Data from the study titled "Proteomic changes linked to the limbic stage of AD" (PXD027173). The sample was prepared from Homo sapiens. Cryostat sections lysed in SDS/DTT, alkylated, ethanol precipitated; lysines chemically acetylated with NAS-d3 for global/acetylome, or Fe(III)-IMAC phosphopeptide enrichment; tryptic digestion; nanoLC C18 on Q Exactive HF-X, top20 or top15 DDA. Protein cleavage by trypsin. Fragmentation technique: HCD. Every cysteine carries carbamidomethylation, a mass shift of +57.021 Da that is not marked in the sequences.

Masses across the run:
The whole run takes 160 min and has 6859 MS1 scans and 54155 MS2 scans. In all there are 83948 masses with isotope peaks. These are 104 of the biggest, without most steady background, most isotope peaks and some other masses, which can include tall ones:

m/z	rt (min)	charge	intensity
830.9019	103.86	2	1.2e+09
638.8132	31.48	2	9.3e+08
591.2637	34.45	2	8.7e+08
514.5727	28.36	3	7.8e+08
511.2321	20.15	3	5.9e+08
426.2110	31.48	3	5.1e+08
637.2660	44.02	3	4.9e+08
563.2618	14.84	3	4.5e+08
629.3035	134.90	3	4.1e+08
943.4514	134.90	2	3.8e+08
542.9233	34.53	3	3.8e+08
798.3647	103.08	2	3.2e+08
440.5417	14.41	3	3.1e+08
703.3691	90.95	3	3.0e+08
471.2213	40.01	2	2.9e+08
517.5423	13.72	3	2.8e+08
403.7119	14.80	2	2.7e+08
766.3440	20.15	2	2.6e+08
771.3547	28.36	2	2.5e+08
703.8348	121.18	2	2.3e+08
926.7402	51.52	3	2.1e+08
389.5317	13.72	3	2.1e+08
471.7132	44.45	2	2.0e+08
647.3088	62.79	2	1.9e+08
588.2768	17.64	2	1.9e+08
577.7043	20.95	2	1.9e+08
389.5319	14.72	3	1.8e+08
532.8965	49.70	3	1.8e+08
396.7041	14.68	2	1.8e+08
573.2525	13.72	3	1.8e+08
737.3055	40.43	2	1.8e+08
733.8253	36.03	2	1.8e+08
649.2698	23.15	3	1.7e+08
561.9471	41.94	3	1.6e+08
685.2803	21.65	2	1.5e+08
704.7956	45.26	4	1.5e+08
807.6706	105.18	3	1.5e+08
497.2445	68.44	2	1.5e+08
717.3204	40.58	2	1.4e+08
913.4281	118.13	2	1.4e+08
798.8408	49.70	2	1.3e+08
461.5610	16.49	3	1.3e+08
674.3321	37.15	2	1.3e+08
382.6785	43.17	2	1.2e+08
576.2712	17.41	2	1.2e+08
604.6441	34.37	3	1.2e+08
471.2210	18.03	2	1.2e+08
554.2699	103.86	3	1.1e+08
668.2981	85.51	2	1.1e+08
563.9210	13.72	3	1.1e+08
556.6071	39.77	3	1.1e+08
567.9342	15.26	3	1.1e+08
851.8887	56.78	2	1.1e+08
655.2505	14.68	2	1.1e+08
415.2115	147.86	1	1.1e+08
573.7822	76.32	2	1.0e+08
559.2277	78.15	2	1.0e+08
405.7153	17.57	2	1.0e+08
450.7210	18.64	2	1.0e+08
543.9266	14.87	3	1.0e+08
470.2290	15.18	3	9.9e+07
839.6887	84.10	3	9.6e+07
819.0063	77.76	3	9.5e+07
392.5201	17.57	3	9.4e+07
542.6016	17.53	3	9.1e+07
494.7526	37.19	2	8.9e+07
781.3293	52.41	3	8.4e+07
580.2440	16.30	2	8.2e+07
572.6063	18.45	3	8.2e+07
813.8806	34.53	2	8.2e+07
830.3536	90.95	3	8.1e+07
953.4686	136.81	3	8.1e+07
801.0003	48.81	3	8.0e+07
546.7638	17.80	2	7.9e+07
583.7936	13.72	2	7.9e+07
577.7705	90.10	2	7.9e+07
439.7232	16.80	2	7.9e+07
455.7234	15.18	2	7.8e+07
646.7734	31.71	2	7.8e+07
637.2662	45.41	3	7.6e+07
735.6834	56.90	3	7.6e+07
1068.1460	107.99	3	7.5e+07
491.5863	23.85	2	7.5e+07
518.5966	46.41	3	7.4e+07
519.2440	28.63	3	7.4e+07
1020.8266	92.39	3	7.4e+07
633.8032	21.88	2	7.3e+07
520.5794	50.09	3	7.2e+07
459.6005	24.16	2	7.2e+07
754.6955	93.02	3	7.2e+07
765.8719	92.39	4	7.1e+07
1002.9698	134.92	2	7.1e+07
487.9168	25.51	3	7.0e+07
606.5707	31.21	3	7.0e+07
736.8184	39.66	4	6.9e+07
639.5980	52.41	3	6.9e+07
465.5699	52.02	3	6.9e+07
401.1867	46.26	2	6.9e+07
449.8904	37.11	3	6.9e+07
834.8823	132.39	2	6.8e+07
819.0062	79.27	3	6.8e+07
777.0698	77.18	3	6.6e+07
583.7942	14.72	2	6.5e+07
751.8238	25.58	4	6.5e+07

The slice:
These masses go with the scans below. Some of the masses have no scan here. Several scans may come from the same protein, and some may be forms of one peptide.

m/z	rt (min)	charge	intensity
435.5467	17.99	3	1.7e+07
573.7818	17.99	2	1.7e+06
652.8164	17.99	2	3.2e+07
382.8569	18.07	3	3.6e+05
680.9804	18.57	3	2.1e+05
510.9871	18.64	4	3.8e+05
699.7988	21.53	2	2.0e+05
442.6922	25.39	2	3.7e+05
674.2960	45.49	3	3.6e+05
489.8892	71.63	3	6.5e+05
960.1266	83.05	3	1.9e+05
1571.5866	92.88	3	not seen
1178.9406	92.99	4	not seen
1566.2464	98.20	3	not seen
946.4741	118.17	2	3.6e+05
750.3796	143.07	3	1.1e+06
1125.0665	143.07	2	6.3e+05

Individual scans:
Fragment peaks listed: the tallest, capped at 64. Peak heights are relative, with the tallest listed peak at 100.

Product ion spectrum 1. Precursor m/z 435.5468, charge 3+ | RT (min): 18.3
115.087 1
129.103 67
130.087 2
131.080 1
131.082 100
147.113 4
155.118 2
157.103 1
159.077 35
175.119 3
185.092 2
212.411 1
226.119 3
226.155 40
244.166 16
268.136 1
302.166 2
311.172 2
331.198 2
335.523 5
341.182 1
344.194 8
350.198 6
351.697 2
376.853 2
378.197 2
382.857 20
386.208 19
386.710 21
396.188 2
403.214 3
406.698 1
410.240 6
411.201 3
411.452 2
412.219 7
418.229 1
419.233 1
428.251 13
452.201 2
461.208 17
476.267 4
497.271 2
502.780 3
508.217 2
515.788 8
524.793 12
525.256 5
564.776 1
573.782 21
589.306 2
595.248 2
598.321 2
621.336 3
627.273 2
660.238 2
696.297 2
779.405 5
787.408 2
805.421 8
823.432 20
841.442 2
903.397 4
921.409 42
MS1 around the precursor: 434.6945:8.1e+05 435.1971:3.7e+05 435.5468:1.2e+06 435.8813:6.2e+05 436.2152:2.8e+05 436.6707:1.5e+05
Call: SAPKPQTS[+79.9663]PSPK
Match confidence: 95%
Protein: Adenylyl cyclase-associated protein 1 (CAP1, Q01518)
Fragment matches:
- y1, 147.113
- y2, 244.166
- y3, 331.198
- y4, 428.251
- y5, 595.248
- y6, 696.297
- y8, 921.409
- y8++, 461.208
- y9++, 525.256
- y10++, 573.782
- y10+++, 382.857
- b2, 159.077
- y1-H2O, 129.103
- y1-NH3, 130.087
- y2-H2O, 226.155
- y4-H2O, 410.240
- y5-H3PO4, 497.271
- y6-H3PO4, 598.321
- y8-H3PO4, 823.432
- y8-H2O, 903.397
- y8-H3PO4++, 412.219
- y8-H2O++, 452.201
- y9-H3PO4++, 476.267
- y10-H3PO4++, 524.793
- y10-H2O++, 564.776
- b8-H3PO4, 779.405
- a2, 131.082
- int(PS), 185.092
- int(PQ), 226.119

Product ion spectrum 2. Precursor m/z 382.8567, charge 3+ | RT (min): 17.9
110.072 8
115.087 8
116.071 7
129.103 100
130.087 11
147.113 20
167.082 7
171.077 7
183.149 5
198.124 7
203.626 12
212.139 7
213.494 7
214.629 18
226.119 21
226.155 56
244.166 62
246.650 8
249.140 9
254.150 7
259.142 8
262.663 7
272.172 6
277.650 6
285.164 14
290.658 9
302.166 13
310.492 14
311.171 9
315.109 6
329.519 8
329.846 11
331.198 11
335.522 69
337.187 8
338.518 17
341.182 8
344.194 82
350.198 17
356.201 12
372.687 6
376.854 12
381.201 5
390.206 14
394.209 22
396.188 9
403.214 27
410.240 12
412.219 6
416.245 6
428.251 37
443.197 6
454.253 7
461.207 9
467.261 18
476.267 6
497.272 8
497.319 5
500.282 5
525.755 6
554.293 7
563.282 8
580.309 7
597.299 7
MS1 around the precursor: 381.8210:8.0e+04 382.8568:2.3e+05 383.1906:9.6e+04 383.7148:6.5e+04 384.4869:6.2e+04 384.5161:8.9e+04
Against scan 1, the neutral mass is about 158.07 Da lighter. The peaks in common include scan 1's y1, y2, y3, y4 and y8++.
Call: PKPQTS[+79.9663]PSPK
Match confidence: 90%
Also possible: PKPQT[+79.9663]SPSPK, probability 10%
Protein: Adenylyl cyclase-associated protein 1 (CAP1, Q01518)
Fragment matches under the best match:
- y1, 147.113
- y2, 244.166
- y3, 331.198
- y4, 428.251
- y4++, 214.629
- y8++, 461.207
- b2, 226.155
- y1-H2O, 129.103
- y1-NH3, 130.087
- y4-H2O, 410.240
- y5-H3PO4, 497.272
- y5-H3PO4++, 249.140
- y8-H3PO4++, 412.219
- y9-H3PO4++, 476.267
- b6-H3PO4++, 311.171
- b8-H3PO4++, 403.214
- b8-H2O++, 443.197
- precursor-H3PO4+++, 350.198
- precursor-H2O+++, 376.854

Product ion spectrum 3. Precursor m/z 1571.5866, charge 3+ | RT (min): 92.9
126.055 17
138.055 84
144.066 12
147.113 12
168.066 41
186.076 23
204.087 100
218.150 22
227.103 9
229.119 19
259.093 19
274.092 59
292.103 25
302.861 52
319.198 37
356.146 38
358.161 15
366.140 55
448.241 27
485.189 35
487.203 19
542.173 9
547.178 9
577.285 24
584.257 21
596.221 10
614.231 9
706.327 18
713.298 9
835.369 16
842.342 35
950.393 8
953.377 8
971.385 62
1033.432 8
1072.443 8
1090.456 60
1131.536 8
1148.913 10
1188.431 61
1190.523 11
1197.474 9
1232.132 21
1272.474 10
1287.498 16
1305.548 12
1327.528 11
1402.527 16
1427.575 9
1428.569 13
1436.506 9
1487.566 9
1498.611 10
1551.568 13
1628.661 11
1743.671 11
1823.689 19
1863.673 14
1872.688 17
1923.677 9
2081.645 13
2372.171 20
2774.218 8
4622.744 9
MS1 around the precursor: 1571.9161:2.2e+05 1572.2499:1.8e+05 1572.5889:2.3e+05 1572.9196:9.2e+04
Call: VEEEPEEEPEETAEDTTEDTEQDEDEEM[+15.9949]DVGT[+79.9663]DEEEETAK
Match confidence: 99%
Protein: Endoplasmin (HSP90B1, P14625)
Fragment matches:
- y1, 147.113
- y2, 218.150
- y3, 319.198
- y4, 448.241
- y5, 577.285
- y6, 706.327
- y7, 835.369
- y8, 950.393
- y10, 1188.431
- y11, 1287.498
- y12, 1402.527
- b2, 229.119
- b3, 358.161
- b4, 487.203
- b5, 584.257
- b6, 713.298
- b7, 842.342
- b8, 971.385
- b10, 1197.474
- b12, 1427.575
- b13, 1498.611
- y9-H3PO4, 1033.432
- y10-H3PO4, 1090.456
- b8-H2O, 953.377
- int(EEP), 356.146
- int(EEEP), 485.189
- b12 13C, 1428.569

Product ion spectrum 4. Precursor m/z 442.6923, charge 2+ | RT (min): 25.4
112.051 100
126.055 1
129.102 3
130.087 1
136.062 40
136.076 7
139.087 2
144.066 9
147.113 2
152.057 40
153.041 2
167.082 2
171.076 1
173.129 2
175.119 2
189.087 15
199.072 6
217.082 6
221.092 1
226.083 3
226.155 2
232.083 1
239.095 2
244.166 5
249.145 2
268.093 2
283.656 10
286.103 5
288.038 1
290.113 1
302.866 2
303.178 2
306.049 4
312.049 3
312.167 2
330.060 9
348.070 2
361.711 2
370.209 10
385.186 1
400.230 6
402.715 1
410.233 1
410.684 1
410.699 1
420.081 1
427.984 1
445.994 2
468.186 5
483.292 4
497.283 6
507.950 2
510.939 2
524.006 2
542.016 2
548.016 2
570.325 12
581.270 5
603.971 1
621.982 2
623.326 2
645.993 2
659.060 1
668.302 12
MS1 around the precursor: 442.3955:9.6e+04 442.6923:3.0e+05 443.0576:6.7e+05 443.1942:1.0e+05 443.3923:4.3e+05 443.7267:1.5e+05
Call: DTSLGS[+79.9663]PK
Match confidence: 99%
Protein: GATOR1 complex protein DEPDC5 (DEPDC5, O75140)
Fragment matches:
- y1, 147.113
- y2, 244.166
- y4, 468.186
- y5, 581.270
- y6, 668.302
- b2, 217.082
- y1-H2O, 129.102
- y1-NH3, 130.087
- y2-H2O, 226.155
- y4-H3PO4, 370.209
- y4-NH3++, 226.083
- y5-H3PO4, 483.292
- y6-H3PO4, 570.325
- b2-H2O, 199.072
- b3-H2O, 286.103
- a2, 189.087

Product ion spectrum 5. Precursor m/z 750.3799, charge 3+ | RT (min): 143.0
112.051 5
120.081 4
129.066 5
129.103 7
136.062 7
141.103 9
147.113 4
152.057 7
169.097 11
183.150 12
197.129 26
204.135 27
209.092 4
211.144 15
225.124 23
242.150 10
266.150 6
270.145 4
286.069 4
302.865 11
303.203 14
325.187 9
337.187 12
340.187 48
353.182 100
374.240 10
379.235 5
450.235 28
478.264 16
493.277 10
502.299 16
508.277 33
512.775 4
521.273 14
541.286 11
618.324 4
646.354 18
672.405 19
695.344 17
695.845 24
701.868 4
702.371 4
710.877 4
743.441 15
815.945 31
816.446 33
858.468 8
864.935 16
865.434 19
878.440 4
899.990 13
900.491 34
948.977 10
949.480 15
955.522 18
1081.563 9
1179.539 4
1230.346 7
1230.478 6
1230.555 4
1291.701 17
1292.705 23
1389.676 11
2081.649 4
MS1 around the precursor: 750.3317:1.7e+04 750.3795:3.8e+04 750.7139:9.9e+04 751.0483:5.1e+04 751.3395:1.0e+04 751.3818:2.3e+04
Call: [-17.0265]-QLQPAPLEPLGS[+79.9663]PDAGLGAAVGK
Match confidence: 99%
Protein: Sorting nexin-4 (SNX4, O95219)
Fragment matches:
- y1, 147.113
- y2, 204.135
- y3, 303.203
- y4, 374.240
- y6, 502.299
- y8, 672.405
- y9, 743.441
- y10, 858.468
- y11, 955.522
- y11++, 478.264
- y13, 1179.539
- y15, 1389.676
- y15++, 695.344
- y18++, 864.935
- y20++, 948.977
- b2, 225.124
- b3, 353.182
- b4, 450.235
- b5, 521.273
- b6, 618.324
- y1-H2O, 129.103
- y12-H3PO4++, 512.775
- y13-H3PO4, 1081.563
- y13-H3PO4++, 541.286
- y15-H3PO4, 1291.701
- y15-H3PO4++, 646.354
- y16-H3PO4++, 710.877
- y18-H3PO4++, 815.945
- y20-H3PO4++, 899.990
- a2, 197.129
- a3, 325.187
- a5, 493.277
- int(AG), 129.066
- int(PA-CO), 141.103
- int(PA), 169.097
- int(PL-CO), 183.150
- int(PL), 211.144
- int(LQ), 242.150
- int(PAP), 266.150
- int(PLE), 340.187
- int(PAPL), 379.235
- int(PAPLE), 508.277
- y15++ 13C, 695.845
- y18-H3PO4++ 13C, 816.446
- y18++ 13C, 865.434
- y20++ 13C, 949.480
- y15-H3PO4 13C, 1292.705

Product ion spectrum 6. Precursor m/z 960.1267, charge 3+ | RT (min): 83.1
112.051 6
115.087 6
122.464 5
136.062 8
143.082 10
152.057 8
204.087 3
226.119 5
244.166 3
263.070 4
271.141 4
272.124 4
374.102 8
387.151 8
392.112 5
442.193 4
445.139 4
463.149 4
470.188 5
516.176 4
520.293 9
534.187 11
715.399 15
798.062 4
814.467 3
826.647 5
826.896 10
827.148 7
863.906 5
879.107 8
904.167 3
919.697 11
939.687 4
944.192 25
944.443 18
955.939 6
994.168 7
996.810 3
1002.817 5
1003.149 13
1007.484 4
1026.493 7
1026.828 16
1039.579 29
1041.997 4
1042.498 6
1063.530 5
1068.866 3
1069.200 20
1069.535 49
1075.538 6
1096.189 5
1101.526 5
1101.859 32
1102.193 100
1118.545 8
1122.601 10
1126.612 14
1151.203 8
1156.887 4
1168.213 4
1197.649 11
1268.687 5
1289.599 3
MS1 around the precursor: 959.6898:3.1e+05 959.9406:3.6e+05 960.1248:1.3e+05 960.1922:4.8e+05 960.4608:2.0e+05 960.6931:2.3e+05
Call: GAS[+79.9663]PNRSTSVSSQAAQ[+0.9840]AASPQVPATTTPK
Match confidence: 20%
Also possible: GAS[+79.9663]PNRSTSVSSQAAQAASPQVPATTTPK at M+1, probability 15%; GAS[+79.9663]PNRSTSVSSQ[+0.9840]AAQAASPQVPATTTPK, probability 15%; GAS[+79.9663]PN[+0.9840]RSTSVSSQAAQAASPQVPATTTPK, probability 10%
Protein: Dystonin (DST, Q03001), if the peptide is right
Fragment matches under the best match:
- y2, 244.166
- y7, 715.399
- y8, 814.467
- y10, 1039.579
- y10++, 520.293
- y11, 1126.612
- y12, 1197.649
- y13, 1268.687
- b11-H3PO4, 1026.493

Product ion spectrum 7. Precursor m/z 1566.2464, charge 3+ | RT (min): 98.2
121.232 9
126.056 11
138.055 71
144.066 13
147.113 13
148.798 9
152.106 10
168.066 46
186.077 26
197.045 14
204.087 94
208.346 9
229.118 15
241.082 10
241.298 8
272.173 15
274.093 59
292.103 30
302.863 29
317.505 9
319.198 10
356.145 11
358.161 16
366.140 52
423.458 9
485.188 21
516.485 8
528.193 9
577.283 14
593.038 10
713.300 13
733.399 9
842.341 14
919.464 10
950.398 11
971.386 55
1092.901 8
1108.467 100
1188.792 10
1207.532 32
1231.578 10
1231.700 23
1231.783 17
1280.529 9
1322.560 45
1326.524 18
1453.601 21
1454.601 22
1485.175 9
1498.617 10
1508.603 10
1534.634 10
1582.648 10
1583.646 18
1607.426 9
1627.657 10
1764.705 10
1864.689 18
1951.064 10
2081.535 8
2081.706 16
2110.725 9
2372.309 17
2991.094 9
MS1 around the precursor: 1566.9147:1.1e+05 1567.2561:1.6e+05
Call: VEEEPEEEPEETAEDTT[+79.9663]EDTEQDEDEEMDVGTDEEEETAK
Match confidence: 30%
Also possible: VEEEPEEEPEETAEDTTEDT[+79.9663]EQDEDEEMDVGTDEEEETAK, probability 30%; VEEEPEEEPEETAEDT[+79.9663]TEDTEQDEDEEMDVGTDEEEETAK, probability 30%
Protein: Endoplasmin (HSP90B1, P14625)
Fragment matches under the best match:
- y1, 147.113
- y3, 319.198
- y5, 577.283
- y8, 950.398
- y10, 1108.467
- y11, 1207.532
- y12, 1322.560
- y13, 1453.601
- y14, 1582.648
- b2, 229.118
- b3, 358.161
- b6, 713.300
- b7, 842.341
- b8, 971.386
- b11, 1326.524
- b13, 1498.617
- b14, 1627.657
- int(EEP), 356.145
- int(EEEP), 485.188
- y13 13C, 1454.601
- y14 13C, 1583.646

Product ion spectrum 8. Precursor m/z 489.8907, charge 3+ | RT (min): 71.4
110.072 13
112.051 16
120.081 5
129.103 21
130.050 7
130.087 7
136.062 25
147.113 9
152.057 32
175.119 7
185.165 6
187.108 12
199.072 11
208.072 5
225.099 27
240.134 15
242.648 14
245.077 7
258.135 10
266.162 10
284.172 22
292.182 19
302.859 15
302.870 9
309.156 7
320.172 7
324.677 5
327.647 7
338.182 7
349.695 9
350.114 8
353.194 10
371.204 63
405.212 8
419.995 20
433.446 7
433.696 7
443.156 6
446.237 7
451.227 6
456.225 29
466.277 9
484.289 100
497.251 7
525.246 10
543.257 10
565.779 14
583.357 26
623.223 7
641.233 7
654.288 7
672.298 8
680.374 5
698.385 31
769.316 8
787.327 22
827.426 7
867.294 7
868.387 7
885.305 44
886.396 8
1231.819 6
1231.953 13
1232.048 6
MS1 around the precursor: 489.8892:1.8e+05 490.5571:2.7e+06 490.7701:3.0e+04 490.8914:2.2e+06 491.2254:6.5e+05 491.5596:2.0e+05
Call: [-17.0265]-QKS[+79.9663]FSEDVISHK
Match confidence: 95%
Also possible: [-17.0265]-QKSFS[+79.9663]EDVISHK, probability 5%
Protein: Dystonin (DST, Q03001)
Fragment matches under the best match:
- y1, 147.113
- y2, 284.172
- y3, 371.204
- y4, 484.289
- y4++, 242.648
- y5, 583.357
- y5++, 292.182
- y6, 698.385
- y6++, 349.695
- y7, 827.426
- b2, 240.134
- b5, 641.233
- b7, 885.305
- b7++, 443.156
- y1-H2O, 129.103
- y1-NH3, 130.087
- y2-H2O, 266.162
- y3-H2O, 353.194
- y4-H2O, 466.277
- y6-H2O, 680.374
- y7-H2O++, 405.212
- y10-H3PO4++, 565.779
- b3-H3PO4, 309.156
- b4-H3PO4, 456.225
- b5-H3PO4, 543.257
- b5-H2O, 623.223
- b6-H3PO4, 672.298
- b7-H3PO4, 787.327
- b7-H2O, 867.294
- b8-H3PO4, 886.396
- int(SH), 225.099
- int(ED), 245.077
- int(ISH-H2O), 320.172
- int(ISH), 338.182
- H immonium, 110.072
- F immonium, 120.081

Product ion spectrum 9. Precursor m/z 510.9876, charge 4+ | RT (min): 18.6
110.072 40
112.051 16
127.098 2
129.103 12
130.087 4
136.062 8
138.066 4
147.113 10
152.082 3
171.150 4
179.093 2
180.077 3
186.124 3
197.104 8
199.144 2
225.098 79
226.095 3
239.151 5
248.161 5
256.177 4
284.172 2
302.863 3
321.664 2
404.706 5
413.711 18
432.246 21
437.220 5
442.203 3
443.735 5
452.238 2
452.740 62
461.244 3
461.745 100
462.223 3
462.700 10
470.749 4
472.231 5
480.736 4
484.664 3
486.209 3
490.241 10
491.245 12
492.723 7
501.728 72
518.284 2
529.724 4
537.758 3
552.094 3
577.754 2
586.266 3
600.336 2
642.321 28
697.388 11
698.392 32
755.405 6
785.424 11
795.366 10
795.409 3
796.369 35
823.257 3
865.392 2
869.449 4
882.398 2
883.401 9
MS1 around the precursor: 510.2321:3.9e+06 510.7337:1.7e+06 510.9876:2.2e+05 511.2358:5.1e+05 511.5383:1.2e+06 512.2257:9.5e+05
Call: VRPSSDLNNSTGQS[+79.9663]PHHK
Match confidence: 85%
Also possible: VRPSSDLNNST[+79.9663]GQSPHHK, probability 10%
Protein: MAP/microtubule affinity-regulating kinase 3 (MARK3, P27448)
Fragment matches under the best match:
- y1, 147.113
- y2, 284.172
- y4, 518.284
- y8++, 486.209
- y9++, 529.724
- b2, 256.177
- b6, 642.321
- b6++, 321.664
- b7, 755.405
- b8, 869.449
- y1-H2O, 129.103
- y1-NH3, 130.087
- y8-H3PO4++, 437.220
- y9-H3PO4++, 480.736
- y10-H3PO4++, 537.758
- b2-NH3, 239.151
- H immonium, 110.072

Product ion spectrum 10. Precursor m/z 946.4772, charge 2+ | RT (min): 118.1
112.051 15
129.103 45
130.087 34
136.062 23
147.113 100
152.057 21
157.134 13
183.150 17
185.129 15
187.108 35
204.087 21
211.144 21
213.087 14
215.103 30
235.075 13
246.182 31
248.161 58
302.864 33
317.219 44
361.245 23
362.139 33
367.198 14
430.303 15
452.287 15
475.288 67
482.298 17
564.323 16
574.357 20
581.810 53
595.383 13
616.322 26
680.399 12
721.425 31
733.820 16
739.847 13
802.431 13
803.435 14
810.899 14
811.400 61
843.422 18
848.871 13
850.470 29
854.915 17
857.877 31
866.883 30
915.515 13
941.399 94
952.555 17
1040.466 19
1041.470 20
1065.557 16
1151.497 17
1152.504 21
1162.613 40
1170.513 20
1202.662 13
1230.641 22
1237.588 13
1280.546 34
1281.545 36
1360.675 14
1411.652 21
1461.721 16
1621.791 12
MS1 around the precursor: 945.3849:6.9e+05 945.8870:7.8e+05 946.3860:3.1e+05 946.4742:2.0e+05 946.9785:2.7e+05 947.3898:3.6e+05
Call: ALSPLLQEVPSASSS[+79.9663]PTK
Match confidence: 50%
Also possible: ALSPLLQEVPSASS[+79.9663]SPTK, probability 25%; ALSPLLQEVPSAS[+79.9663]SSPTK, probability 15%
Protein: Protocadherin-17 (PCDH17, O14917)
Fragment matches under the best match:
- y1, 147.113
- y2, 248.161
- y9, 941.399
- y10, 1040.466
- y15++, 810.899
- b2, 185.129
- b5, 482.298
- b6, 595.383
- y1-H2O, 129.103
- y1-NH3, 130.087
- y9-H3PO4, 843.422
- y11-H2O, 1151.497
- y12-NH3, 1280.546
- a2, 157.134
- int(PLLQ), 452.287
- int(PLLQEV), 680.399
- y10 13C, 1041.470
- y11-H2O 13C, 1152.504
- y12-NH3 13C, 1281.545

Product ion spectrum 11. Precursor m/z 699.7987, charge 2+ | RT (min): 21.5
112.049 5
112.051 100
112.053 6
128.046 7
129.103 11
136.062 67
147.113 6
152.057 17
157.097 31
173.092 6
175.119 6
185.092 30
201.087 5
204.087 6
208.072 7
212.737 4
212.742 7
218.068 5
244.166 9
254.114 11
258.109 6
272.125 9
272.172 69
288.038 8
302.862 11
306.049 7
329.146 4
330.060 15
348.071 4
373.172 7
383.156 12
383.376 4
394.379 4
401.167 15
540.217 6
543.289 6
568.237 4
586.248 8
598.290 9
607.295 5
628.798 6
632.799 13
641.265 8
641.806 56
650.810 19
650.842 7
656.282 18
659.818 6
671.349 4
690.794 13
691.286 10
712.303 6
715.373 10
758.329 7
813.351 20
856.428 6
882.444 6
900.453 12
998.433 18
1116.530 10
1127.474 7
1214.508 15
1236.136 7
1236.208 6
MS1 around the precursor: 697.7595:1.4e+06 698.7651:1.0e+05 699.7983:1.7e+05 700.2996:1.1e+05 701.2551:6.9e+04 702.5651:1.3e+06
Call: SPSEGQTATTS[+79.9663]PR
Match confidence: 95%
Protein: Adenomatous polyposis coli protein (APC, P25054)
Fragment matches:
- y1, 175.119
- y2, 272.172
- y4, 540.217
- y5, 641.265
- y6, 712.303
- y7, 813.351
- y9, 998.433
- y10, 1127.474
- y11, 1214.508
- y12++, 656.282
- b2, 185.092
- b3, 272.125
- b4, 401.167
- b6, 586.248
- b8, 758.329
- y5-H3PO4, 543.289
- y7-H3PO4, 715.373
- y9-H3PO4, 900.453
- y11-H3PO4, 1116.530
- y12-H3PO4++, 607.295
- b3-H2O, 254.114
- b4-H2O, 383.156
- b6-H2O, 568.237
- a2, 157.097
- a4, 373.172
- precursor-H3PO4++, 650.810
- precursor-H2O++, 690.794
- precursor-NH3++, 691.286
- int(TA), 173.092

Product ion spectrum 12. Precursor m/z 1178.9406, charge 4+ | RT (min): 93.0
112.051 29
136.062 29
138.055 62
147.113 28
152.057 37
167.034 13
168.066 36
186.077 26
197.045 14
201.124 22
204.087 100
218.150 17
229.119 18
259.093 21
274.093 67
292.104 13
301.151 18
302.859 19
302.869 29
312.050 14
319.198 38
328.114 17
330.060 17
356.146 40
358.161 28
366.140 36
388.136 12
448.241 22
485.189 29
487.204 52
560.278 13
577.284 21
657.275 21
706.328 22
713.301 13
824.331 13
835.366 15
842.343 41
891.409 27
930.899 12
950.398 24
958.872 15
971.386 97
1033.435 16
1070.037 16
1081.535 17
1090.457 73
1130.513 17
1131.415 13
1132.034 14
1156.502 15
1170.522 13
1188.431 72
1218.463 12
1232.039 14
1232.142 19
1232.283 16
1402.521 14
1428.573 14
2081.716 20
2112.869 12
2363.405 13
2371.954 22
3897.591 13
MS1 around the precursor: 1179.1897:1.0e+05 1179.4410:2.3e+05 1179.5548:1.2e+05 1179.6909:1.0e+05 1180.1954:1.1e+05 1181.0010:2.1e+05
The same neutral mass as scan 3, in a different charge state and at about the same time. Shared peaks include scan 3's y3, y4, y5, y6, y7, y8, y10 and y12.
Call: VEEEPEEEPEETAEDTTEDTEQDEDEEM[+15.9949]DVGT[+79.9663]DEEEETAK
Match confidence: 90%
Protein: Endoplasmin (HSP90B1, P14625)
Fragment matches:
- y1, 147.113
- y2, 218.150
- y3, 319.198
- y4, 448.241
- y5, 577.284
- y6, 706.328
- y7, 835.366
- y8, 950.398
- y9, 1131.415
- y10, 1188.431
- y12, 1402.521
- b2, 229.119
- b3, 358.161
- b4, 487.204
- b6, 713.301
- b7, 842.343
- b8, 971.386
- y9-H3PO4, 1033.435
- y10-H3PO4, 1090.457
- b7-H2O, 824.331
- a2, 201.124
- int(EEP), 356.146
- int(EEE), 388.136
- int(EEEP), 485.189
- int(PEETAE), 657.275

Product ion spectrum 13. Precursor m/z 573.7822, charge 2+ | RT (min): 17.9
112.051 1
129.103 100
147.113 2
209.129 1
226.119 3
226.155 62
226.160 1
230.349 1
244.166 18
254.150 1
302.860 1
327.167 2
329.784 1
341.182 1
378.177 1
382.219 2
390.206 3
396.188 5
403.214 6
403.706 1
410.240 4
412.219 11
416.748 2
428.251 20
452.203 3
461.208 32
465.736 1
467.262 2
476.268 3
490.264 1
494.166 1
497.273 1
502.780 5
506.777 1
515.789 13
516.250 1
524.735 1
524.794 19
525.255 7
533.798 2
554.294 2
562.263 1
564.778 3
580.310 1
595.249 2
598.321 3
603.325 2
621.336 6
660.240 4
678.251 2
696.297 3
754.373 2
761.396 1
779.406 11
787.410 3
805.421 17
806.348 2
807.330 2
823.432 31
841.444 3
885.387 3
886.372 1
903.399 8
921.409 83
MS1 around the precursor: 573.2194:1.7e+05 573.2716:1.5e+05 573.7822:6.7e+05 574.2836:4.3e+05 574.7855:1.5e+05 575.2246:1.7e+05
Same neutral mass as scan 2, in a different charge state and at about the same time. Shared peaks include that scan's b2, y1, y2, y4 and y8++.
Call: PKPQTS[+79.9663]PSPK
Match confidence: 98%
Protein: Adenylyl cyclase-associated protein 1 (CAP1, Q01518)
Fragment matches:
- y1, 147.113
- y2, 244.166
- y4, 428.251
- y5, 595.249
- y6, 696.297
- y8, 921.409
- y8++, 461.208
- y9++, 525.255
- b2, 226.155
- b8, 903.399
- b8++, 452.203
- y1-H2O, 129.103
- y4-H2O, 410.240
- y5-H3PO4, 497.273
- y6-H3PO4, 598.321
- y7-H2O, 806.348
- y7-NH3, 807.330
- y8-H3PO4, 823.432
- y8-H3PO4++, 412.219
- y9-H3PO4++, 476.268
- y9-H2O++, 516.250
- b2-NH3, 209.129
- b6-H3PO4, 621.336
- b8-H3PO4, 805.421
- b8-H2O, 885.387
- b8-NH3, 886.372
- b8-H3PO4++, 403.214
- precursor-H3PO4++, 524.794
- precursor-H2O++, 564.778
- int(PQ), 226.119
- int(PQT), 327.167
- int(PQTS[+79.9663]), 494.166
- int(PQTS[+79.9663]PS), 678.251

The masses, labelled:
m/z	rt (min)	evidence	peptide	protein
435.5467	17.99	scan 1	SAPKPQTS[+79.9663]PSPK	CAP1
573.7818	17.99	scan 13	PKPQTS[+79.9663]PSPK	CAP1
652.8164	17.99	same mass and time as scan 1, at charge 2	SAPKPQTS[+79.9663]PSPK	CAP1
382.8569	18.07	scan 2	PKPQTS[+79.9663]PSPK (site uncertain)	CAP1
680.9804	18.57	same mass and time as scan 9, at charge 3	VRPSSDLNNSTGQS[+79.9663]PHHK (site uncertain)	MARK3
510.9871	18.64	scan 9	VRPSSDLNNSTGQS[+79.9663]PHHK (site uncertain)	MARK3
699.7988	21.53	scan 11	SPSEGQTATTS[+79.9663]PR	APC
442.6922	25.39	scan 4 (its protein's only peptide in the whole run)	DTSLGS[+79.9663]PK	DEPDC5 (rests on one peptide)
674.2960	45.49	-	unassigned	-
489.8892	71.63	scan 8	[-17.0265]-QKS[+79.9663]FSEDVISHK (site uncertain)	DST
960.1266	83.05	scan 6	GAS[+79.9663]PNRSTSVSSQAAQ[+0.9840]AASPQVPATTTPK (only a guess)	DST, if the peptide is right
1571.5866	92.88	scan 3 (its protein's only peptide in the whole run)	VEEEPEEEPEETAEDTTEDTEQDEDEEM[+15.9949]DVGT[+79.9663]DEEEETAK	HSP90B1 (rests on one peptide)
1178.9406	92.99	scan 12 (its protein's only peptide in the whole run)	VEEEPEEEPEETAEDTTEDTEQDEDEEM[+15.9949]DVGT[+79.9663]DEEEETAK	HSP90B1 (rests on one peptide)
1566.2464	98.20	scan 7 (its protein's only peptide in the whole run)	VEEEPEEEPEETAEDTT[+79.9663]EDTEQDEDEEMDVGTDEEEETAK (site uncertain)	HSP90B1 (rests on one peptide)
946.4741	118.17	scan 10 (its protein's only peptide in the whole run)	ALSPLLQEVPSASSS[+79.9663]PTK (site uncertain)	PCDH17 (rests on one peptide)
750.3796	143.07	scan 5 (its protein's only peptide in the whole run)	[-17.0265]-QLQPAPLEPLGS[+79.9663]PDAGLGAAVGK	SNX4 (rests on one peptide)
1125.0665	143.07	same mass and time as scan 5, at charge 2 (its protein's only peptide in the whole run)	[-17.0265]-QLQPAPLEPLGS[+79.9663]PDAGLGAAVGK	SNX4 (rests on one peptide)

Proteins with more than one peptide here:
- Scans 1, 2 and 13: 2 peptides of Adenylyl cyclase-associated protein 1 (CAP1, Q01518). These scans cover residues 301-312 of its 475 residues.